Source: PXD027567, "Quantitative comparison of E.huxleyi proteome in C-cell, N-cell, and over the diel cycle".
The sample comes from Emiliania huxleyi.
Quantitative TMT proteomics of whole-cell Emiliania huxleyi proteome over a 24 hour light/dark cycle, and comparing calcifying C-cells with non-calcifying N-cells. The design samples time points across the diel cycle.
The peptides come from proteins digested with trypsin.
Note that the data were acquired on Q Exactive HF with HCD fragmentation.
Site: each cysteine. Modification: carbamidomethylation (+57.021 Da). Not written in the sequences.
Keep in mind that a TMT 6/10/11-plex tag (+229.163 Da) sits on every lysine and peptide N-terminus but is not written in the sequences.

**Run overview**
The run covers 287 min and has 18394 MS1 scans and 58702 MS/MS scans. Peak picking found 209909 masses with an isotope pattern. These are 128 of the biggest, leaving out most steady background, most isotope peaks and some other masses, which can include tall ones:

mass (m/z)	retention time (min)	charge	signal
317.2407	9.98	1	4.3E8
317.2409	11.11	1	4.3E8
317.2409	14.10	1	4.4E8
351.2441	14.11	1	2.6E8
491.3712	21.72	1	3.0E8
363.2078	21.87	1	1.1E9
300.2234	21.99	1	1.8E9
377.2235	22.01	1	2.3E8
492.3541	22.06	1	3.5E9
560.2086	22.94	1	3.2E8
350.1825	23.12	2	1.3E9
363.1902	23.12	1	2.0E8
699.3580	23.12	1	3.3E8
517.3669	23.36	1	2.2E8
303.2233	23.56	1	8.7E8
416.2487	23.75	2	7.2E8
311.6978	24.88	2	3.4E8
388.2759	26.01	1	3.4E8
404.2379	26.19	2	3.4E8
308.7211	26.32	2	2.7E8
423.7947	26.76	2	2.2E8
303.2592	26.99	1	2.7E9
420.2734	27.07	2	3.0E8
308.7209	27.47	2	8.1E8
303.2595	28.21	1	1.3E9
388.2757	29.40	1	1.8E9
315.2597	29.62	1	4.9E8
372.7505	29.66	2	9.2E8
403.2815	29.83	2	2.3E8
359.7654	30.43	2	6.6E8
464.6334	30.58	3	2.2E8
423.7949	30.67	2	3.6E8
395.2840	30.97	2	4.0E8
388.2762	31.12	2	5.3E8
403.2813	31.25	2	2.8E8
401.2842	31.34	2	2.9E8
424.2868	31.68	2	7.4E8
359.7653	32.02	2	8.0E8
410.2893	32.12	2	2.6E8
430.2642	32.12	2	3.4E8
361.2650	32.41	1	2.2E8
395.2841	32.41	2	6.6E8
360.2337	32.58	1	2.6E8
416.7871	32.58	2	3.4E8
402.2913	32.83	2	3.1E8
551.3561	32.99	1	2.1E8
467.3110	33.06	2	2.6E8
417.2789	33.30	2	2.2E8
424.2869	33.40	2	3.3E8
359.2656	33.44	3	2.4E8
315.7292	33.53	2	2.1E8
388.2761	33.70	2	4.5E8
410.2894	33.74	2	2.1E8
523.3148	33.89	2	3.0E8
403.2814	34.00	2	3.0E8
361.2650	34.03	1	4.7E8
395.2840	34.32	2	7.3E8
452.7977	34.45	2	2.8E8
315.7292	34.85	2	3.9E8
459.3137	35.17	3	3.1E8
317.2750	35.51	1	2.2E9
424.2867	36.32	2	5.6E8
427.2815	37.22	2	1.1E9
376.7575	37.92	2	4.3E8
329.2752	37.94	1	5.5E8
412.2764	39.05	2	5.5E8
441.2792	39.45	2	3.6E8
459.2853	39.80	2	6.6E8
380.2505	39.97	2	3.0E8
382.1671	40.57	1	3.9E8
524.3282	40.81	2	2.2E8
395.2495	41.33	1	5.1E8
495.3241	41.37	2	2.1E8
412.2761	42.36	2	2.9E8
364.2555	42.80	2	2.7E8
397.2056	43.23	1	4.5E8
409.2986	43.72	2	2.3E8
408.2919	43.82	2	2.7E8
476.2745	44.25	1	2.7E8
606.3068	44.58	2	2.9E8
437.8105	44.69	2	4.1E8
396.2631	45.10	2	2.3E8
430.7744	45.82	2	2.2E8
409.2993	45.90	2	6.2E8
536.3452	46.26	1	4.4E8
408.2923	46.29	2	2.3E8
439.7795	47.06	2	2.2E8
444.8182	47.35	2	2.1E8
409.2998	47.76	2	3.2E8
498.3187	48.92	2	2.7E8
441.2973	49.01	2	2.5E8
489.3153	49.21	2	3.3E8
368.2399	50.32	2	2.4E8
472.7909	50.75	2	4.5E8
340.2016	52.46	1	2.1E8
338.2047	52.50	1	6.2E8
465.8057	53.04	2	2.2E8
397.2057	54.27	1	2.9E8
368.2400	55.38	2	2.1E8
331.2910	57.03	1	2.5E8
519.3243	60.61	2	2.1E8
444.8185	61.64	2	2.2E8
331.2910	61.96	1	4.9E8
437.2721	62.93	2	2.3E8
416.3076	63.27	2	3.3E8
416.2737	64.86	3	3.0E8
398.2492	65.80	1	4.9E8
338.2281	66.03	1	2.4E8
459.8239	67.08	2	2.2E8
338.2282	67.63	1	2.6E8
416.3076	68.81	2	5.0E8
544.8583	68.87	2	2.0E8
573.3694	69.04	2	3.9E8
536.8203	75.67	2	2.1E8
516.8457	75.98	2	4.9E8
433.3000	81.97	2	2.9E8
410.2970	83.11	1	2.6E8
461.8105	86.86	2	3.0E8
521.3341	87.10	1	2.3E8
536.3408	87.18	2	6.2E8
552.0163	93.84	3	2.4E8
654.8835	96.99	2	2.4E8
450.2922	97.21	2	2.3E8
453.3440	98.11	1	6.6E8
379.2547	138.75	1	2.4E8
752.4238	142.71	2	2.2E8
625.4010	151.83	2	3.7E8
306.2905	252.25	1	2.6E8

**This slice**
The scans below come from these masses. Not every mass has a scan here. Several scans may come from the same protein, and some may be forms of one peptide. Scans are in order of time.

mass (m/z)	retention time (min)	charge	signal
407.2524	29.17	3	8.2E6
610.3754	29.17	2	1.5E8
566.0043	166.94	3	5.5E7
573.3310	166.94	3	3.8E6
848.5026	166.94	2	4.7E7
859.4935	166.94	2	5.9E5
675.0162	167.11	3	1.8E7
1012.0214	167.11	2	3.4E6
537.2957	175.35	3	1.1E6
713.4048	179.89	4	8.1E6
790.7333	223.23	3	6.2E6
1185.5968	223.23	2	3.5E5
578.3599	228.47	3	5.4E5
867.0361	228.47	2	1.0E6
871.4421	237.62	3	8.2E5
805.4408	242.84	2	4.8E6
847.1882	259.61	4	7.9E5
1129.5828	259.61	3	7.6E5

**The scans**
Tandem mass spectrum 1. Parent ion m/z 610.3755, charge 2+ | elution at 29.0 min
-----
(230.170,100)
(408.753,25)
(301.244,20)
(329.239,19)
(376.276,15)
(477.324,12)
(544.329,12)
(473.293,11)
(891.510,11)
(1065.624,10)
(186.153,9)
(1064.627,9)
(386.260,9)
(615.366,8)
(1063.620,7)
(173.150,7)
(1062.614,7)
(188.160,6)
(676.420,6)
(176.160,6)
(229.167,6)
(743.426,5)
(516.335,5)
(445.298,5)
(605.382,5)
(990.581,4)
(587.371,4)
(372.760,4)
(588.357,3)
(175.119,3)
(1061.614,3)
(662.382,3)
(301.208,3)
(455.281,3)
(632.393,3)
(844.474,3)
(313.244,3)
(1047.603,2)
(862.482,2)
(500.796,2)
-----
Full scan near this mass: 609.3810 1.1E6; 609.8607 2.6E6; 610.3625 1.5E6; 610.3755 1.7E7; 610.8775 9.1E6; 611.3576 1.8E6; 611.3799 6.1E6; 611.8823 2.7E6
Fragment matches: 376.28: y1 | 477.32: y2 | 605.38: y3 | 676.42: y4 | 891.51: y7 | 329.24: b1 | 386.26: b2 | 473.29: b3 | 544.33: b4 | 615.37: b5 | 743.43: b6 | 844.47: b7 | 587.37: y3-H2O | 588.36: y3-NH3 | 455.28: b3-H2O | 301.24: a1 | 445.30: a3 | 516.34: a4 | 230.17: tag ion
Possible sequences:
* VGSAAQTK | almost certain
From: ATP synthase subunit alpha, chloroplastic (atpA, Q4G397)

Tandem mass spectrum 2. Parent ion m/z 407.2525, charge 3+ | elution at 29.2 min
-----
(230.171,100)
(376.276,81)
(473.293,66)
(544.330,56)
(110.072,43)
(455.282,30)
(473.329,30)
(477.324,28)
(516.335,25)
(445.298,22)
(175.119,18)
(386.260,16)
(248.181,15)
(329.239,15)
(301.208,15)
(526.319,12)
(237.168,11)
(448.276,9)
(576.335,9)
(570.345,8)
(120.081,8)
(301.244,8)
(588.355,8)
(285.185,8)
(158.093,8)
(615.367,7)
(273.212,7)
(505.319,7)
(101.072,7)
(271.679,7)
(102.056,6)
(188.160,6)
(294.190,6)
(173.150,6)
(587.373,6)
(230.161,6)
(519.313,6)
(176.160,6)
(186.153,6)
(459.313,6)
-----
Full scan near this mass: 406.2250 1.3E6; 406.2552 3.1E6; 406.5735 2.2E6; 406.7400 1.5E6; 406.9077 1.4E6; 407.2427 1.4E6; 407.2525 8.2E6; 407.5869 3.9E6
The same neutral mass as scan 1, in a different charge state and at about the same time. The peaks in common include scan 1's b1, b2, b3, b4, b5, y1 and y2.
Fragment matches: 376.28: y1 | 477.32: y2 | 329.24: b1 | 386.26: b2 | 473.29: b3 | 544.33: b4 | 615.37: b5 | 459.31: y2-H2O | 230.16: y2-H2O^2+ | 587.37: y3-H2O | 588.36: y3-NH3 | 294.19: y3-H2O^2+ | 455.28: b3-H2O | 526.32: b4-H2O | 301.24: a1 | 445.30: a3 | 516.34: a4 | 101.07: imm Q | 230.17: tag ion
Possible sequences:
* VGSAAQTK | almost certain
From: ATP synthase subunit alpha, chloroplastic (atpA, Q4G397)

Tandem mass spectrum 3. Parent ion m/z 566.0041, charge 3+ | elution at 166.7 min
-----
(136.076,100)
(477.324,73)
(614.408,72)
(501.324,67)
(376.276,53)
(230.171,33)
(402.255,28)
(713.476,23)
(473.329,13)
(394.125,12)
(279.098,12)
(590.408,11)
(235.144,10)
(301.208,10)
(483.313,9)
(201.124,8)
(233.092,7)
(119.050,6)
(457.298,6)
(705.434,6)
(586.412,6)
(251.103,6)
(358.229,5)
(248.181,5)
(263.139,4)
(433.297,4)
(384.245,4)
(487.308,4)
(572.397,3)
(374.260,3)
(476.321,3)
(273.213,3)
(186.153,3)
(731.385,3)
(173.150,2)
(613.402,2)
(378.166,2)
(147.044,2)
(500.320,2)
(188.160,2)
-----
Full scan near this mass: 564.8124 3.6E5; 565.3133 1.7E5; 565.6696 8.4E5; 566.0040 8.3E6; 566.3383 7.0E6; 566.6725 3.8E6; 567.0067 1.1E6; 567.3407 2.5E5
Fragment matches: 376.28: y1 | 477.32: y2 | 590.41: y3 | 705.43: y4 | 301.21: b1 | 402.26: b2 | 501.32: b3 | 614.41: b4 | 713.48: b5 | 572.40: y3-H2O | 384.25: b2-H2O | 483.31: b3-H2O | 273.21: a1 | 374.26: a2 | 473.33: a3 | 586.41: a4 | 201.12: internal TV | 235.14: internal VY-CO | 251.10: internal YD-CO | 263.14: internal VY | 279.10: internal YD | 378.17: internal VYD | 394.13: internal YDD | 136.08: imm Y | 230.17: tag ion
Possible sequences:
* ATVIVYDDLTK | almost certain
From: ATP synthase subunit alpha, chloroplastic (atpA, Q4G397)

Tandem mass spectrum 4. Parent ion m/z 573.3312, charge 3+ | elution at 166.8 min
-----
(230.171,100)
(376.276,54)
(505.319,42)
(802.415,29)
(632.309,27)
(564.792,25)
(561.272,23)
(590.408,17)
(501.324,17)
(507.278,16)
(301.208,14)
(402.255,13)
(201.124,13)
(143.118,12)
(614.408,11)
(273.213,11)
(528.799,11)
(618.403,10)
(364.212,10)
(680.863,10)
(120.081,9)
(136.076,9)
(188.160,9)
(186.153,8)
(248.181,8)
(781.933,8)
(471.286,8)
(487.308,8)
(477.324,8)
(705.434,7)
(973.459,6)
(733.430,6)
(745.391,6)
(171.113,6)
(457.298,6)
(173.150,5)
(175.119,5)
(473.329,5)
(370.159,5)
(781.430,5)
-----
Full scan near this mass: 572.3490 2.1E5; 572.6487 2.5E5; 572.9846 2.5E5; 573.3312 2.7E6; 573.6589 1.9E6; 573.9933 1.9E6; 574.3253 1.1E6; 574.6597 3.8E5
Relative to scan 3, the neutral mass is about 21.98 Da heavier. Shared peaks include scan 3's b1, b2, b3, b4, y1, y2, y3 and y4.
Fragment matches: 376.28: y1 | 477.32: y2 | 590.41: y3 | 705.43: y4 | 301.21: b1 | 402.26: b2 | 501.32: b3 | 614.41: b4 | 273.21: a1 | 473.33: a3 | 136.08: imm Y | 230.17: tag ion
Possible sequences:
* ATVIVYDDLTK + a sodium ion in place of a proton (+21.982 Da) (site open) | highly likely
From: ATP synthase subunit alpha, chloroplastic (atpA, Q4G397)

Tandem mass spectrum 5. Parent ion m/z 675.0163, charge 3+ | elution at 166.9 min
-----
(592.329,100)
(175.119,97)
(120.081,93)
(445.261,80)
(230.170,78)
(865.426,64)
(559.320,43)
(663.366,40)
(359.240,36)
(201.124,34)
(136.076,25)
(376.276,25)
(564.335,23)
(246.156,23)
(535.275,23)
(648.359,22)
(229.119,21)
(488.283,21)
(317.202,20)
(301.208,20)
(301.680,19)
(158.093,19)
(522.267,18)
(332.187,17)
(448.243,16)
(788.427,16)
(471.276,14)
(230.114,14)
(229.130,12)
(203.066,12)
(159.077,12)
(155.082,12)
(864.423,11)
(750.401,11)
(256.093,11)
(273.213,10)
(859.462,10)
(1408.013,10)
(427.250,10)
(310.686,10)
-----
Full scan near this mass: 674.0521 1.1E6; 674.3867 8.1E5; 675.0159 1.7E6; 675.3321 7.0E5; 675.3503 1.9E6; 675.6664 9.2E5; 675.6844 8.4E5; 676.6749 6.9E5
Fragment matches: 175.12: y1 | 246.16: y2 | 359.24: y3 | 488.28: y4 | 559.32: y5 | 788.43: y7 | 859.46: y8 | 317.20: b1 | 445.26: b2 | 592.33: b3 | 663.37: b4 | 750.40: b5 | 865.43: b6 | 158.09: y1-NH3 | 229.13: y2-NH3 | 427.25: b2-H2O | 564.34: a3 | 159.08: internal AS | 201.12: internal DL-CO | 203.07: internal SD | 229.12: internal DL | 230.11: internal TQ | 120.08: imm F | 230.17: tag ion
Possible sequences:
* SQFASDLDAATQAELAR | almost certain
From: ATP synthase subunit alpha, chloroplastic (atpA, Q4G397)

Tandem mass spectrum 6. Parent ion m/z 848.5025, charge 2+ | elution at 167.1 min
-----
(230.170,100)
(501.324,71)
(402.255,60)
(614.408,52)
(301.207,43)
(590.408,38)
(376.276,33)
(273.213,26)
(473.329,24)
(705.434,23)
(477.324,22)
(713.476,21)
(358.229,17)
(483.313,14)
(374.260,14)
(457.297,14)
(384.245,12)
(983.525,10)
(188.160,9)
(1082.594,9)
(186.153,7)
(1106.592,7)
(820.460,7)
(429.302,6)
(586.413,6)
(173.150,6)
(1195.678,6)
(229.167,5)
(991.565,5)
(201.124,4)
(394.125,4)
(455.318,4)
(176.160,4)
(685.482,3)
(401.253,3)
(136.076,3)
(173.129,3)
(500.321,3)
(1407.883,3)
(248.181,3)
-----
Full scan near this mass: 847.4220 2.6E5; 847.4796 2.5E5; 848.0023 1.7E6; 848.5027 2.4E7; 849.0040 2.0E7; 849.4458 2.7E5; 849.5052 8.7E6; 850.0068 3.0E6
The same neutral mass as scan 3, in a different charge state and at about the same time. The peaks in common include scan 3's b2, b3, b4, b5, y1, y2, y3 and y4.
Fragment matches: 376.28: y1 | 477.32: y2 | 590.41: y3 | 705.43: y4 | 820.46: y5 | 983.53: y6 | 1082.59: y7 | 1195.68: y8 | 301.21: b1 | 402.26: b2 | 501.32: b3 | 614.41: b4 | 713.48: b5 | 991.57: b7 | 1106.59: b8 | 384.25: b2-H2O | 483.31: b3-H2O | 273.21: a1 | 374.26: a2 | 473.33: a3 | 586.41: a4 | 685.48: a5 | 173.13: internal TV-CO | 201.12: internal TV | 394.13: internal YDD | 136.08: imm Y | 230.17: tag ion
Possible sequences:
* ATVIVYDDLTK | almost certain
From: ATP synthase subunit alpha, chloroplastic (atpA, Q4G397)

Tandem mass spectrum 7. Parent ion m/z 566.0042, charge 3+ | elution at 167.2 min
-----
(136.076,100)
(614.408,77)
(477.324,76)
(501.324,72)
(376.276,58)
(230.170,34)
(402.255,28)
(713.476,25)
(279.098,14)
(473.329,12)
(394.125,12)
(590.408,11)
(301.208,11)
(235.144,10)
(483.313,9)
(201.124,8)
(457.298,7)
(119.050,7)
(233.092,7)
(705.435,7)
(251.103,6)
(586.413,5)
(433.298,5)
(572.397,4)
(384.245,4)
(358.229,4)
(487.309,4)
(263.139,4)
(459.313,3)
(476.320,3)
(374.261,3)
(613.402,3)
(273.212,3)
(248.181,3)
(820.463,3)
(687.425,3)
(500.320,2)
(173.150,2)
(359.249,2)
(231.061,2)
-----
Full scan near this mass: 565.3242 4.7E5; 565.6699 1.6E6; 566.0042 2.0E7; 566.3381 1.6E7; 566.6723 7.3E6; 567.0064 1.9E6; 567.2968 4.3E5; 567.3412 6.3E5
The same precursor as scan 3. Recurring here: that scan's b2, b3, b4, b5, y1, y2, y3 and y4.
Fragment matches: 376.28: y1 | 477.32: y2 | 590.41: y3 | 705.44: y4 | 820.46: y5 | 301.21: b1 | 402.26: b2 | 501.32: b3 | 614.41: b4 | 713.48: b5 | 359.25: y1-NH3 | 459.31: y2-H2O | 572.40: y3-H2O | 687.43: y4-H2O | 384.25: b2-H2O | 483.31: b3-H2O | 273.21: a1 | 374.26: a2 | 473.33: a3 | 586.41: a4 | 201.12: internal TV | 231.06: internal DD | 235.14: internal VY-CO | 251.10: internal YD-CO | 263.14: internal VY | 279.10: internal YD | 394.13: internal YDD | 136.08: imm Y | 230.17: tag ion
Possible sequences:
* ATVIVYDDLTK | almost certain
From: ATP synthase subunit alpha, chloroplastic (atpA, Q4G397)

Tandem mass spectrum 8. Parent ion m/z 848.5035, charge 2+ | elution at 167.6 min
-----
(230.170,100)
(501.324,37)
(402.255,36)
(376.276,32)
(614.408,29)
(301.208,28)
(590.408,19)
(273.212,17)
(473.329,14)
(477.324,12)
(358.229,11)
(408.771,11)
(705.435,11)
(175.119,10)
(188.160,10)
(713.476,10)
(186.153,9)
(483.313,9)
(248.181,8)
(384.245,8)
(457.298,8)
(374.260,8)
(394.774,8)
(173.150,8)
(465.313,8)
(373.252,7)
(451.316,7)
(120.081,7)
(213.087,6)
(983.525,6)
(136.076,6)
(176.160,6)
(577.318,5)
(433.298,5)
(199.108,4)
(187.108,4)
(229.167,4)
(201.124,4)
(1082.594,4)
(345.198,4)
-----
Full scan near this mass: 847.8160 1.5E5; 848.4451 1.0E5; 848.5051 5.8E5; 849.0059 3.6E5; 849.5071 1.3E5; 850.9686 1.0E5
Same neutral mass as scan 7, in a different charge state and at about the same time. Shared peaks include that scan's b2, b3, b4, b5, y1, y2, y3 and y4.
Fragment matches: 376.28: y1 | 477.32: y2 | 590.41: y3 | 705.44: y4 | 983.53: y6 | 1082.59: y7 | 301.21: b1 | 402.26: b2 | 501.32: b3 | 614.41: b4 | 713.48: b5 | 384.25: b2-H2O | 483.31: b3-H2O | 273.21: a1 | 374.26: a2 | 473.33: a3 | 201.12: internal TV | 136.08: imm Y | 230.17: tag ion
Possible sequences:
* ATVIVYDDLTK | almost certain
From: ATP synthase subunit alpha, chloroplastic (atpA, Q4G397)

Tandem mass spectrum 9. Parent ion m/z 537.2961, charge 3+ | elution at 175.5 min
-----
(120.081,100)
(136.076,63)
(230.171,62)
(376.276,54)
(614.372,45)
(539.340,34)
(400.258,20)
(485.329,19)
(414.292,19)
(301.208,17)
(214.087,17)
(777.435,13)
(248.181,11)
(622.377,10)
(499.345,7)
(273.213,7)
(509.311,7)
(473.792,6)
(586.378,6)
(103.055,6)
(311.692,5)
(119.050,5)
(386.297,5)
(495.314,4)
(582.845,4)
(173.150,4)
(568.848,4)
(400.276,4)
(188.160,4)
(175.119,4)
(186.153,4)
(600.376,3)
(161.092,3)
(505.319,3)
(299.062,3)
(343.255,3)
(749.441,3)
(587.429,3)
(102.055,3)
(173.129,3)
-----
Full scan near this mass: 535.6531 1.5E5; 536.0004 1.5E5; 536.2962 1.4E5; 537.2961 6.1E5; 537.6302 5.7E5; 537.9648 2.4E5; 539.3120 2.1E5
Fragment matches: 376.28: y1 | 539.34: y2 | 301.21: b1 | 414.29: b2 | 485.33: b3 | 614.37: b4 | 777.44: b5 | 622.38: y3-CH4SO | 273.21: a1 | 386.30: a2 | 586.38: a4 | 749.44: a5 | 102.06: imm E | 120.08: imm F | 136.08: imm Y | 230.17: tag ion
Possible sequences:
* ALAEYFM(+15.99)YK | almost certain
From: ATP synthase subunit alpha, chloroplastic (atpA, Q4G397)

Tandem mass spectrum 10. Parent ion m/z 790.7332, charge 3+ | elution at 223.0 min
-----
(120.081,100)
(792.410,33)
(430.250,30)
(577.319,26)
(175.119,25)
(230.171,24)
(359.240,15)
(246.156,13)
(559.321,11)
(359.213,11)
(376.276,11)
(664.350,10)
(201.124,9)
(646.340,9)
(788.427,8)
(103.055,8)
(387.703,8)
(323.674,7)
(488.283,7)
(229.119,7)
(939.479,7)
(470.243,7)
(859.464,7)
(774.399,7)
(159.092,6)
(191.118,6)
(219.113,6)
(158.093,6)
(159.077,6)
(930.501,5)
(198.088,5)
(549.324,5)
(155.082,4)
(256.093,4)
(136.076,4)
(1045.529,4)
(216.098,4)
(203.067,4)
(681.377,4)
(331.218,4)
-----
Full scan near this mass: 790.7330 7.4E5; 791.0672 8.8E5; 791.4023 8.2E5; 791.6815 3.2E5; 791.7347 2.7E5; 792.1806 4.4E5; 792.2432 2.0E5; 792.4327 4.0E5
Compared with scan 5, the neutral mass is about 347.15 Da heavier. Recurring here: scan 5's y1, y2, y3, y4, y5, y7 and y8. Shifted by that mass: scan 5's b1 to 664.35 (b4 here), b2 to 792.41 (b5 here), b3 to 939.48 (b6 here).
Fragment matches: 175.12: y1 | 246.16: y2 | 359.24: y3 | 488.28: y4 | 559.32: y5 | 788.43: y7 | 859.46: y8 | 930.50: y9 | 1045.53: y10 | 359.21: b1 | 430.25: b2 | 577.32: b3 | 664.35: b4 | 792.41: b5 | 939.48: b6 | 158.09: y1-NH3 | 646.34: b4-H2O | 774.40: b5-H2O | 331.22: a1 | 549.32: a3 | 159.08: internal AS | 191.12: internal AF-CO | 198.09: internal SQ-H2O | 201.12: internal DL-CO | 203.07: internal SD | 216.10: internal SQ | 219.11: internal AF | 229.12: internal DL | 120.08: imm F | 230.17: tag ion
Possible sequences:
* EAFSQFASDLDAATQAELAR | almost certain
From: ATP synthase subunit alpha, chloroplastic (atpA, Q4G397)

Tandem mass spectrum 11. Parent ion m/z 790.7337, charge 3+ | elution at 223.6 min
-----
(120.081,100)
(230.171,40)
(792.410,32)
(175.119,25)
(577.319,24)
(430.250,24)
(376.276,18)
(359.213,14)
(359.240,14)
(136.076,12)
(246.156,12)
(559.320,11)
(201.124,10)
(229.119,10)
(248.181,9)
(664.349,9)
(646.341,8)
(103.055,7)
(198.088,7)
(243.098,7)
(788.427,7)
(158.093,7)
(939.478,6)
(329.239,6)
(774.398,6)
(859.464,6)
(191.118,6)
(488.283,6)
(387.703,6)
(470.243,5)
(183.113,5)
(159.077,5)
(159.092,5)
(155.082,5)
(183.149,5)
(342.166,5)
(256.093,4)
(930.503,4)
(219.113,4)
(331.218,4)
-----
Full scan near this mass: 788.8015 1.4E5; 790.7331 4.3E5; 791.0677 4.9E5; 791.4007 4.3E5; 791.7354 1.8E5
The same precursor as scan 10. The peaks in common include that scan's y1, y2, y3, y4, y5, y7, y8 and y9.
Fragment matches: 175.12: y1 | 246.16: y2 | 359.24: y3 | 488.28: y4 | 559.32: y5 | 788.43: y7 | 859.46: y8 | 930.50: y9 | 359.21: b1 | 430.25: b2 | 577.32: b3 | 664.35: b4 | 792.41: b5 | 939.48: b6 | 158.09: y1-NH3 | 646.34: b4-H2O | 774.40: b5-H2O | 331.22: a1 | 159.08: internal AS | 191.12: internal AF-CO | 201.12: internal DL-CO | 219.11: internal AF | 229.12: internal DL | 120.08: imm F | 230.17: tag ion
Possible sequences:
* EAFSQFASDLDAATQAELAR | almost certain
From: ATP synthase subunit alpha, chloroplastic (atpA, Q4G397)

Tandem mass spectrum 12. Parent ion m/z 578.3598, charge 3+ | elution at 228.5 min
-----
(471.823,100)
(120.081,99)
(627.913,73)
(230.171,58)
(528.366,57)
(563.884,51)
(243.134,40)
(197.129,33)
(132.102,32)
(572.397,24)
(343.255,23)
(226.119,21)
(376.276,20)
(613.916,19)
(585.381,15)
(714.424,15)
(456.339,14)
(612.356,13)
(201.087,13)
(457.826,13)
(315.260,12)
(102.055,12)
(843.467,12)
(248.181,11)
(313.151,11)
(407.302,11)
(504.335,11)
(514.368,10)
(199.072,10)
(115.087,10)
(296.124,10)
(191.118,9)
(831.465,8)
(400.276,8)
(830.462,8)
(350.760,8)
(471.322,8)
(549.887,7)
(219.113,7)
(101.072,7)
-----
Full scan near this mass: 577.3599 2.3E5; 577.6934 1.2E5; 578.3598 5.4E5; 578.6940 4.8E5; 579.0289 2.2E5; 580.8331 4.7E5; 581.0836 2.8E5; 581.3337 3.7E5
Fragment matches: 132.10: y1 | 343.26: b1 | 350.76: b2^2+ | 407.30: b3^2+ | 471.82: b4^2+ | 528.37: b5^2+ | 563.88: b6^2+ | 627.91: b7^2+ | 243.13: y2-H2O | 315.26: a1 | 191.12: internal FA-CO | 201.09: internal AE | 219.11: internal FA | 101.07: imm Q | 102.06: imm E | 120.08: imm F | 230.17: tag ion
Possible sequences:
* LKLELAQFAEL | almost certain
From: ATP synthase subunit alpha, chloroplastic (atpA, Q4G397)

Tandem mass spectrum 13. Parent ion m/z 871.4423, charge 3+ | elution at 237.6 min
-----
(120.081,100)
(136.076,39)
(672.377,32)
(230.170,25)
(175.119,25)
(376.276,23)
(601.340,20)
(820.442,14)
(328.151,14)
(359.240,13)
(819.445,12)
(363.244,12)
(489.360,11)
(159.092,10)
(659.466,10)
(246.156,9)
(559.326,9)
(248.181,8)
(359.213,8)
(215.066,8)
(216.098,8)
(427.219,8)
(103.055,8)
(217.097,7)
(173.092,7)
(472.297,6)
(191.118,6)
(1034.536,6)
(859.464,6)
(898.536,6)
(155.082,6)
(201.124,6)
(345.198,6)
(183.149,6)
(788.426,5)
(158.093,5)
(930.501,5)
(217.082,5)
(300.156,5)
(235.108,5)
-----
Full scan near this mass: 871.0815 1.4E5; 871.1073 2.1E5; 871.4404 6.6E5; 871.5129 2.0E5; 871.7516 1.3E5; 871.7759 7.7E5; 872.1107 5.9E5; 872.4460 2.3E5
Relative to scan 11, this peptide measures about 242.13 Da heavier. Recurring here: scan 11's b1, y1, y2, y3, y5, y7, y8 and y9. Shifted by that mass: that scan's b2 to 672.38 (b4 here), b3 to 819.45 (b5 here), b5 to 1034.54 (b7 here).
Fragment matches: 175.12: y1 | 246.16: y2 | 359.24: y3 | 559.33: y5 | 788.43: y7 | 859.46: y8 | 930.50: y9 | 359.21: b1 | 472.30: b2 | 601.34: b3 | 672.38: b4 | 819.45: b5 | 1034.54: b7 | 158.09: y1-NH3 | 155.08: internal AT-H2O | 173.09: internal AT | 216.10: internal SQ | 217.10: internal FS-H2O | 235.11: internal FS | 300.16: internal LDA | 120.08: imm F | 230.17: tag ion
Possible sequences:
* ELEAFSQFASDLDAATQAELAR | almost certain
From: ATP synthase subunit alpha, chloroplastic (atpA, Q4G397)

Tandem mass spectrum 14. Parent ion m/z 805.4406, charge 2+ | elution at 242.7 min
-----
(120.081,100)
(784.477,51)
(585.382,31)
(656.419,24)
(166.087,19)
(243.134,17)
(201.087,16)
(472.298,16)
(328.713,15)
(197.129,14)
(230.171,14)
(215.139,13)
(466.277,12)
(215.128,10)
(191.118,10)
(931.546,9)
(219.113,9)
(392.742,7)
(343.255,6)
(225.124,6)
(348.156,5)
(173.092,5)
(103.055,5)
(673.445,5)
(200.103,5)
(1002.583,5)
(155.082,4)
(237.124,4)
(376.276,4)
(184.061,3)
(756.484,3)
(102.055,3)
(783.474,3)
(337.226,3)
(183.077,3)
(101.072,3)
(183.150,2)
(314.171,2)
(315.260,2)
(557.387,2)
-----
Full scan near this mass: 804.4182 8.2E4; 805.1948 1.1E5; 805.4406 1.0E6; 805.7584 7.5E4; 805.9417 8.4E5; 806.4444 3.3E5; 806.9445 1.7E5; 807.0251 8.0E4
Fragment matches: 166.09: y1 | 237.12: y2 | 343.26: b1 | 472.30: b2 | 585.38: b3 | 656.42: b4 | 784.48: b5 | 931.55: b6 | 1002.58: b7 | 219.11: y2-H2O | 348.16: y3-H2O | 315.26: a1 | 557.39: a3 | 756.48: a5 | 173.09: internal AE-CO | 183.08: internal AE-H2O | 200.10: internal AQ | 201.09: internal AE | 215.14: internal EL-CO | 225.12: internal EL-H2O | 243.13: internal EL | 314.17: internal ELA | 101.07: imm Q | 102.06: imm E | 120.08: imm F | 230.17: tag ion
Possible sequences:
* LELAQFAELEAF | almost certain
From: ATP synthase subunit alpha, chloroplastic (atpA, Q4G397)

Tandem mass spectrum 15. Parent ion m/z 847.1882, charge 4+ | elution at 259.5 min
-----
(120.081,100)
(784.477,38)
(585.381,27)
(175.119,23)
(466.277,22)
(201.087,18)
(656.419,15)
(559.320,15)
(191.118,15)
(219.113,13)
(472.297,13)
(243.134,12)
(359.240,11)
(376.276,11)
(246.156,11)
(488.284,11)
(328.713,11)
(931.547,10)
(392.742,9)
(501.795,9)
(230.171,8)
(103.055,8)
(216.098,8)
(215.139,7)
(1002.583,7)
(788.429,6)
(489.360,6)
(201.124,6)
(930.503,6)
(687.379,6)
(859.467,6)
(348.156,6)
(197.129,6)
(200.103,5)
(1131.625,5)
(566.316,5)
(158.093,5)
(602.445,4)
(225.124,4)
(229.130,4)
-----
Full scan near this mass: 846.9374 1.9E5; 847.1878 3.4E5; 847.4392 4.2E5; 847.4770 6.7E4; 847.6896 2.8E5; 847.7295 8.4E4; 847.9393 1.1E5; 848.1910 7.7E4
Fragment matches: 175.12: y1 | 246.16: y2 | 359.24: y3 | 488.28: y4 | 559.32: y5 | 687.38: y6 | 788.43: y7 | 859.47: y8 | 930.50: y9 | 472.30: b2 | 585.38: b3 | 656.42: b4 | 784.48: b5 | 931.55: b6 | 1002.58: b7 | 1131.63: b8 | 158.09: y1-NH3 | 229.13: y2-NH3 | 191.12: internal FA-CO | 200.10: internal AQ | 201.09: internal AE | 215.14: internal EL-CO | 216.10: internal SQ | 219.11: internal FA | 225.12: internal EL-H2O | 243.13: internal EL | 348.16: internal FAE | 120.08: imm F | 230.17: tag ion
Possible sequences:
* LELAQFAELEAFSQFASDLDAATQAELAR isolated at M+1 | almost certain
From: ATP synthase subunit alpha, chloroplastic (atpA, Q4G397)

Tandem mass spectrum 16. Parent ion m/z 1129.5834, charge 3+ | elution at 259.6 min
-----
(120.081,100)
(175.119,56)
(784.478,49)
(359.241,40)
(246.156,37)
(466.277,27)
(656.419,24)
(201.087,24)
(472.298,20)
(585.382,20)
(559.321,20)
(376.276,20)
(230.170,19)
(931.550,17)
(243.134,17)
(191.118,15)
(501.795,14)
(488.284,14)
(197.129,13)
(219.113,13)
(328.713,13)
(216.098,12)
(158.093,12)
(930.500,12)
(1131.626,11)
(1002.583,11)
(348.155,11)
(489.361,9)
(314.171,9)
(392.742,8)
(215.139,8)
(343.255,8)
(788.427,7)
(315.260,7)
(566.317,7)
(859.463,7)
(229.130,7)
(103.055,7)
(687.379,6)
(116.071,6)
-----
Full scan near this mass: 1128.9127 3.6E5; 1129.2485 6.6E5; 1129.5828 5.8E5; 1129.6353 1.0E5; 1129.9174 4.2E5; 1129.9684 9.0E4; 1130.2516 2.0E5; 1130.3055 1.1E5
Fragment matches: 175.12: y1 | 246.16: y2 | 359.24: y3 | 488.28: y4 | 559.32: y5 | 687.38: y6 | 788.43: y7 | 859.46: y8 | 930.50: y9 | 343.26: b1 | 472.30: b2 | 585.38: b3 | 656.42: b4 | 784.48: b5 | 931.55: b6 | 1002.58: b7 | 1131.63: b8 | 158.09: y1-NH3 | 229.13: y2-NH3 | 315.26: a1 | 191.12: internal FA-CO | 201.09: internal AE | 215.14: internal EL-CO | 216.10: internal SQ | 219.11: internal FA | 243.13: internal EL | 314.17: internal ELA | 348.16: internal FAE | 120.08: imm F | 230.17: tag ion
Possible sequences:
* LELAQFAELEAFSQFASDLDAATQAELAR isolated at M+2 | almost certain
From: ATP synthase subunit alpha, chloroplastic (atpA, Q4G397)

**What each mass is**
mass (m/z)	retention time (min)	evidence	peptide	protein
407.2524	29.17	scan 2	VGSAAQTK	atpA
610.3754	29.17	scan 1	VGSAAQTK	atpA
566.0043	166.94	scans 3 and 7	ATVIVYDDLTK	atpA
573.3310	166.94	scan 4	ATVIVYDDLTK with a sodium ion in place of a proton (+21.982 Da) (unlocalised)	atpA
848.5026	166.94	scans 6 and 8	ATVIVYDDLTK	atpA
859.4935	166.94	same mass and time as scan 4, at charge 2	ATVIVYDDLTK plus a sodium ion in place of a proton (+21.982 Da), site not determined	atpA
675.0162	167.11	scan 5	SQFASDLDAATQAELAR	atpA
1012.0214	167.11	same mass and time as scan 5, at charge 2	SQFASDLDAATQAELAR	atpA
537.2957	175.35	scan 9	ALAEYFM(+15.99)YK	atpA
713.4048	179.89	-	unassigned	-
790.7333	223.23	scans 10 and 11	EAFSQFASDLDAATQAELAR	atpA
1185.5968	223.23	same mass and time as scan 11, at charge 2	EAFSQFASDLDAATQAELAR	atpA
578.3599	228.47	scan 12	LKLELAQFAEL	atpA
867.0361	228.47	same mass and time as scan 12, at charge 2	LKLELAQFAEL	atpA
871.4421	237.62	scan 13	ELEAFSQFASDLDAATQAELAR	atpA
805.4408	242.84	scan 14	LELAQFAELEAF	atpA
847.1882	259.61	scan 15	LELAQFAELEAFSQFASDLDAATQAELAR isolated at M+1	atpA
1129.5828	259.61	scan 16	LELAQFAELEAFSQFASDLDAATQAELAR isolated at M+2	atpA

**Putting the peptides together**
- Scans 1, 2, 3, 4, 5, 6, 7, 8, 9, 10, 11, 12, 13, 14, 15 and 16: 9 peptides of ATP synthase subunit alpha, chloroplastic (atpA, Q4G397). These scans cover residues 245-253, 256-266, 367-374 and 383-413 of its 499 residues.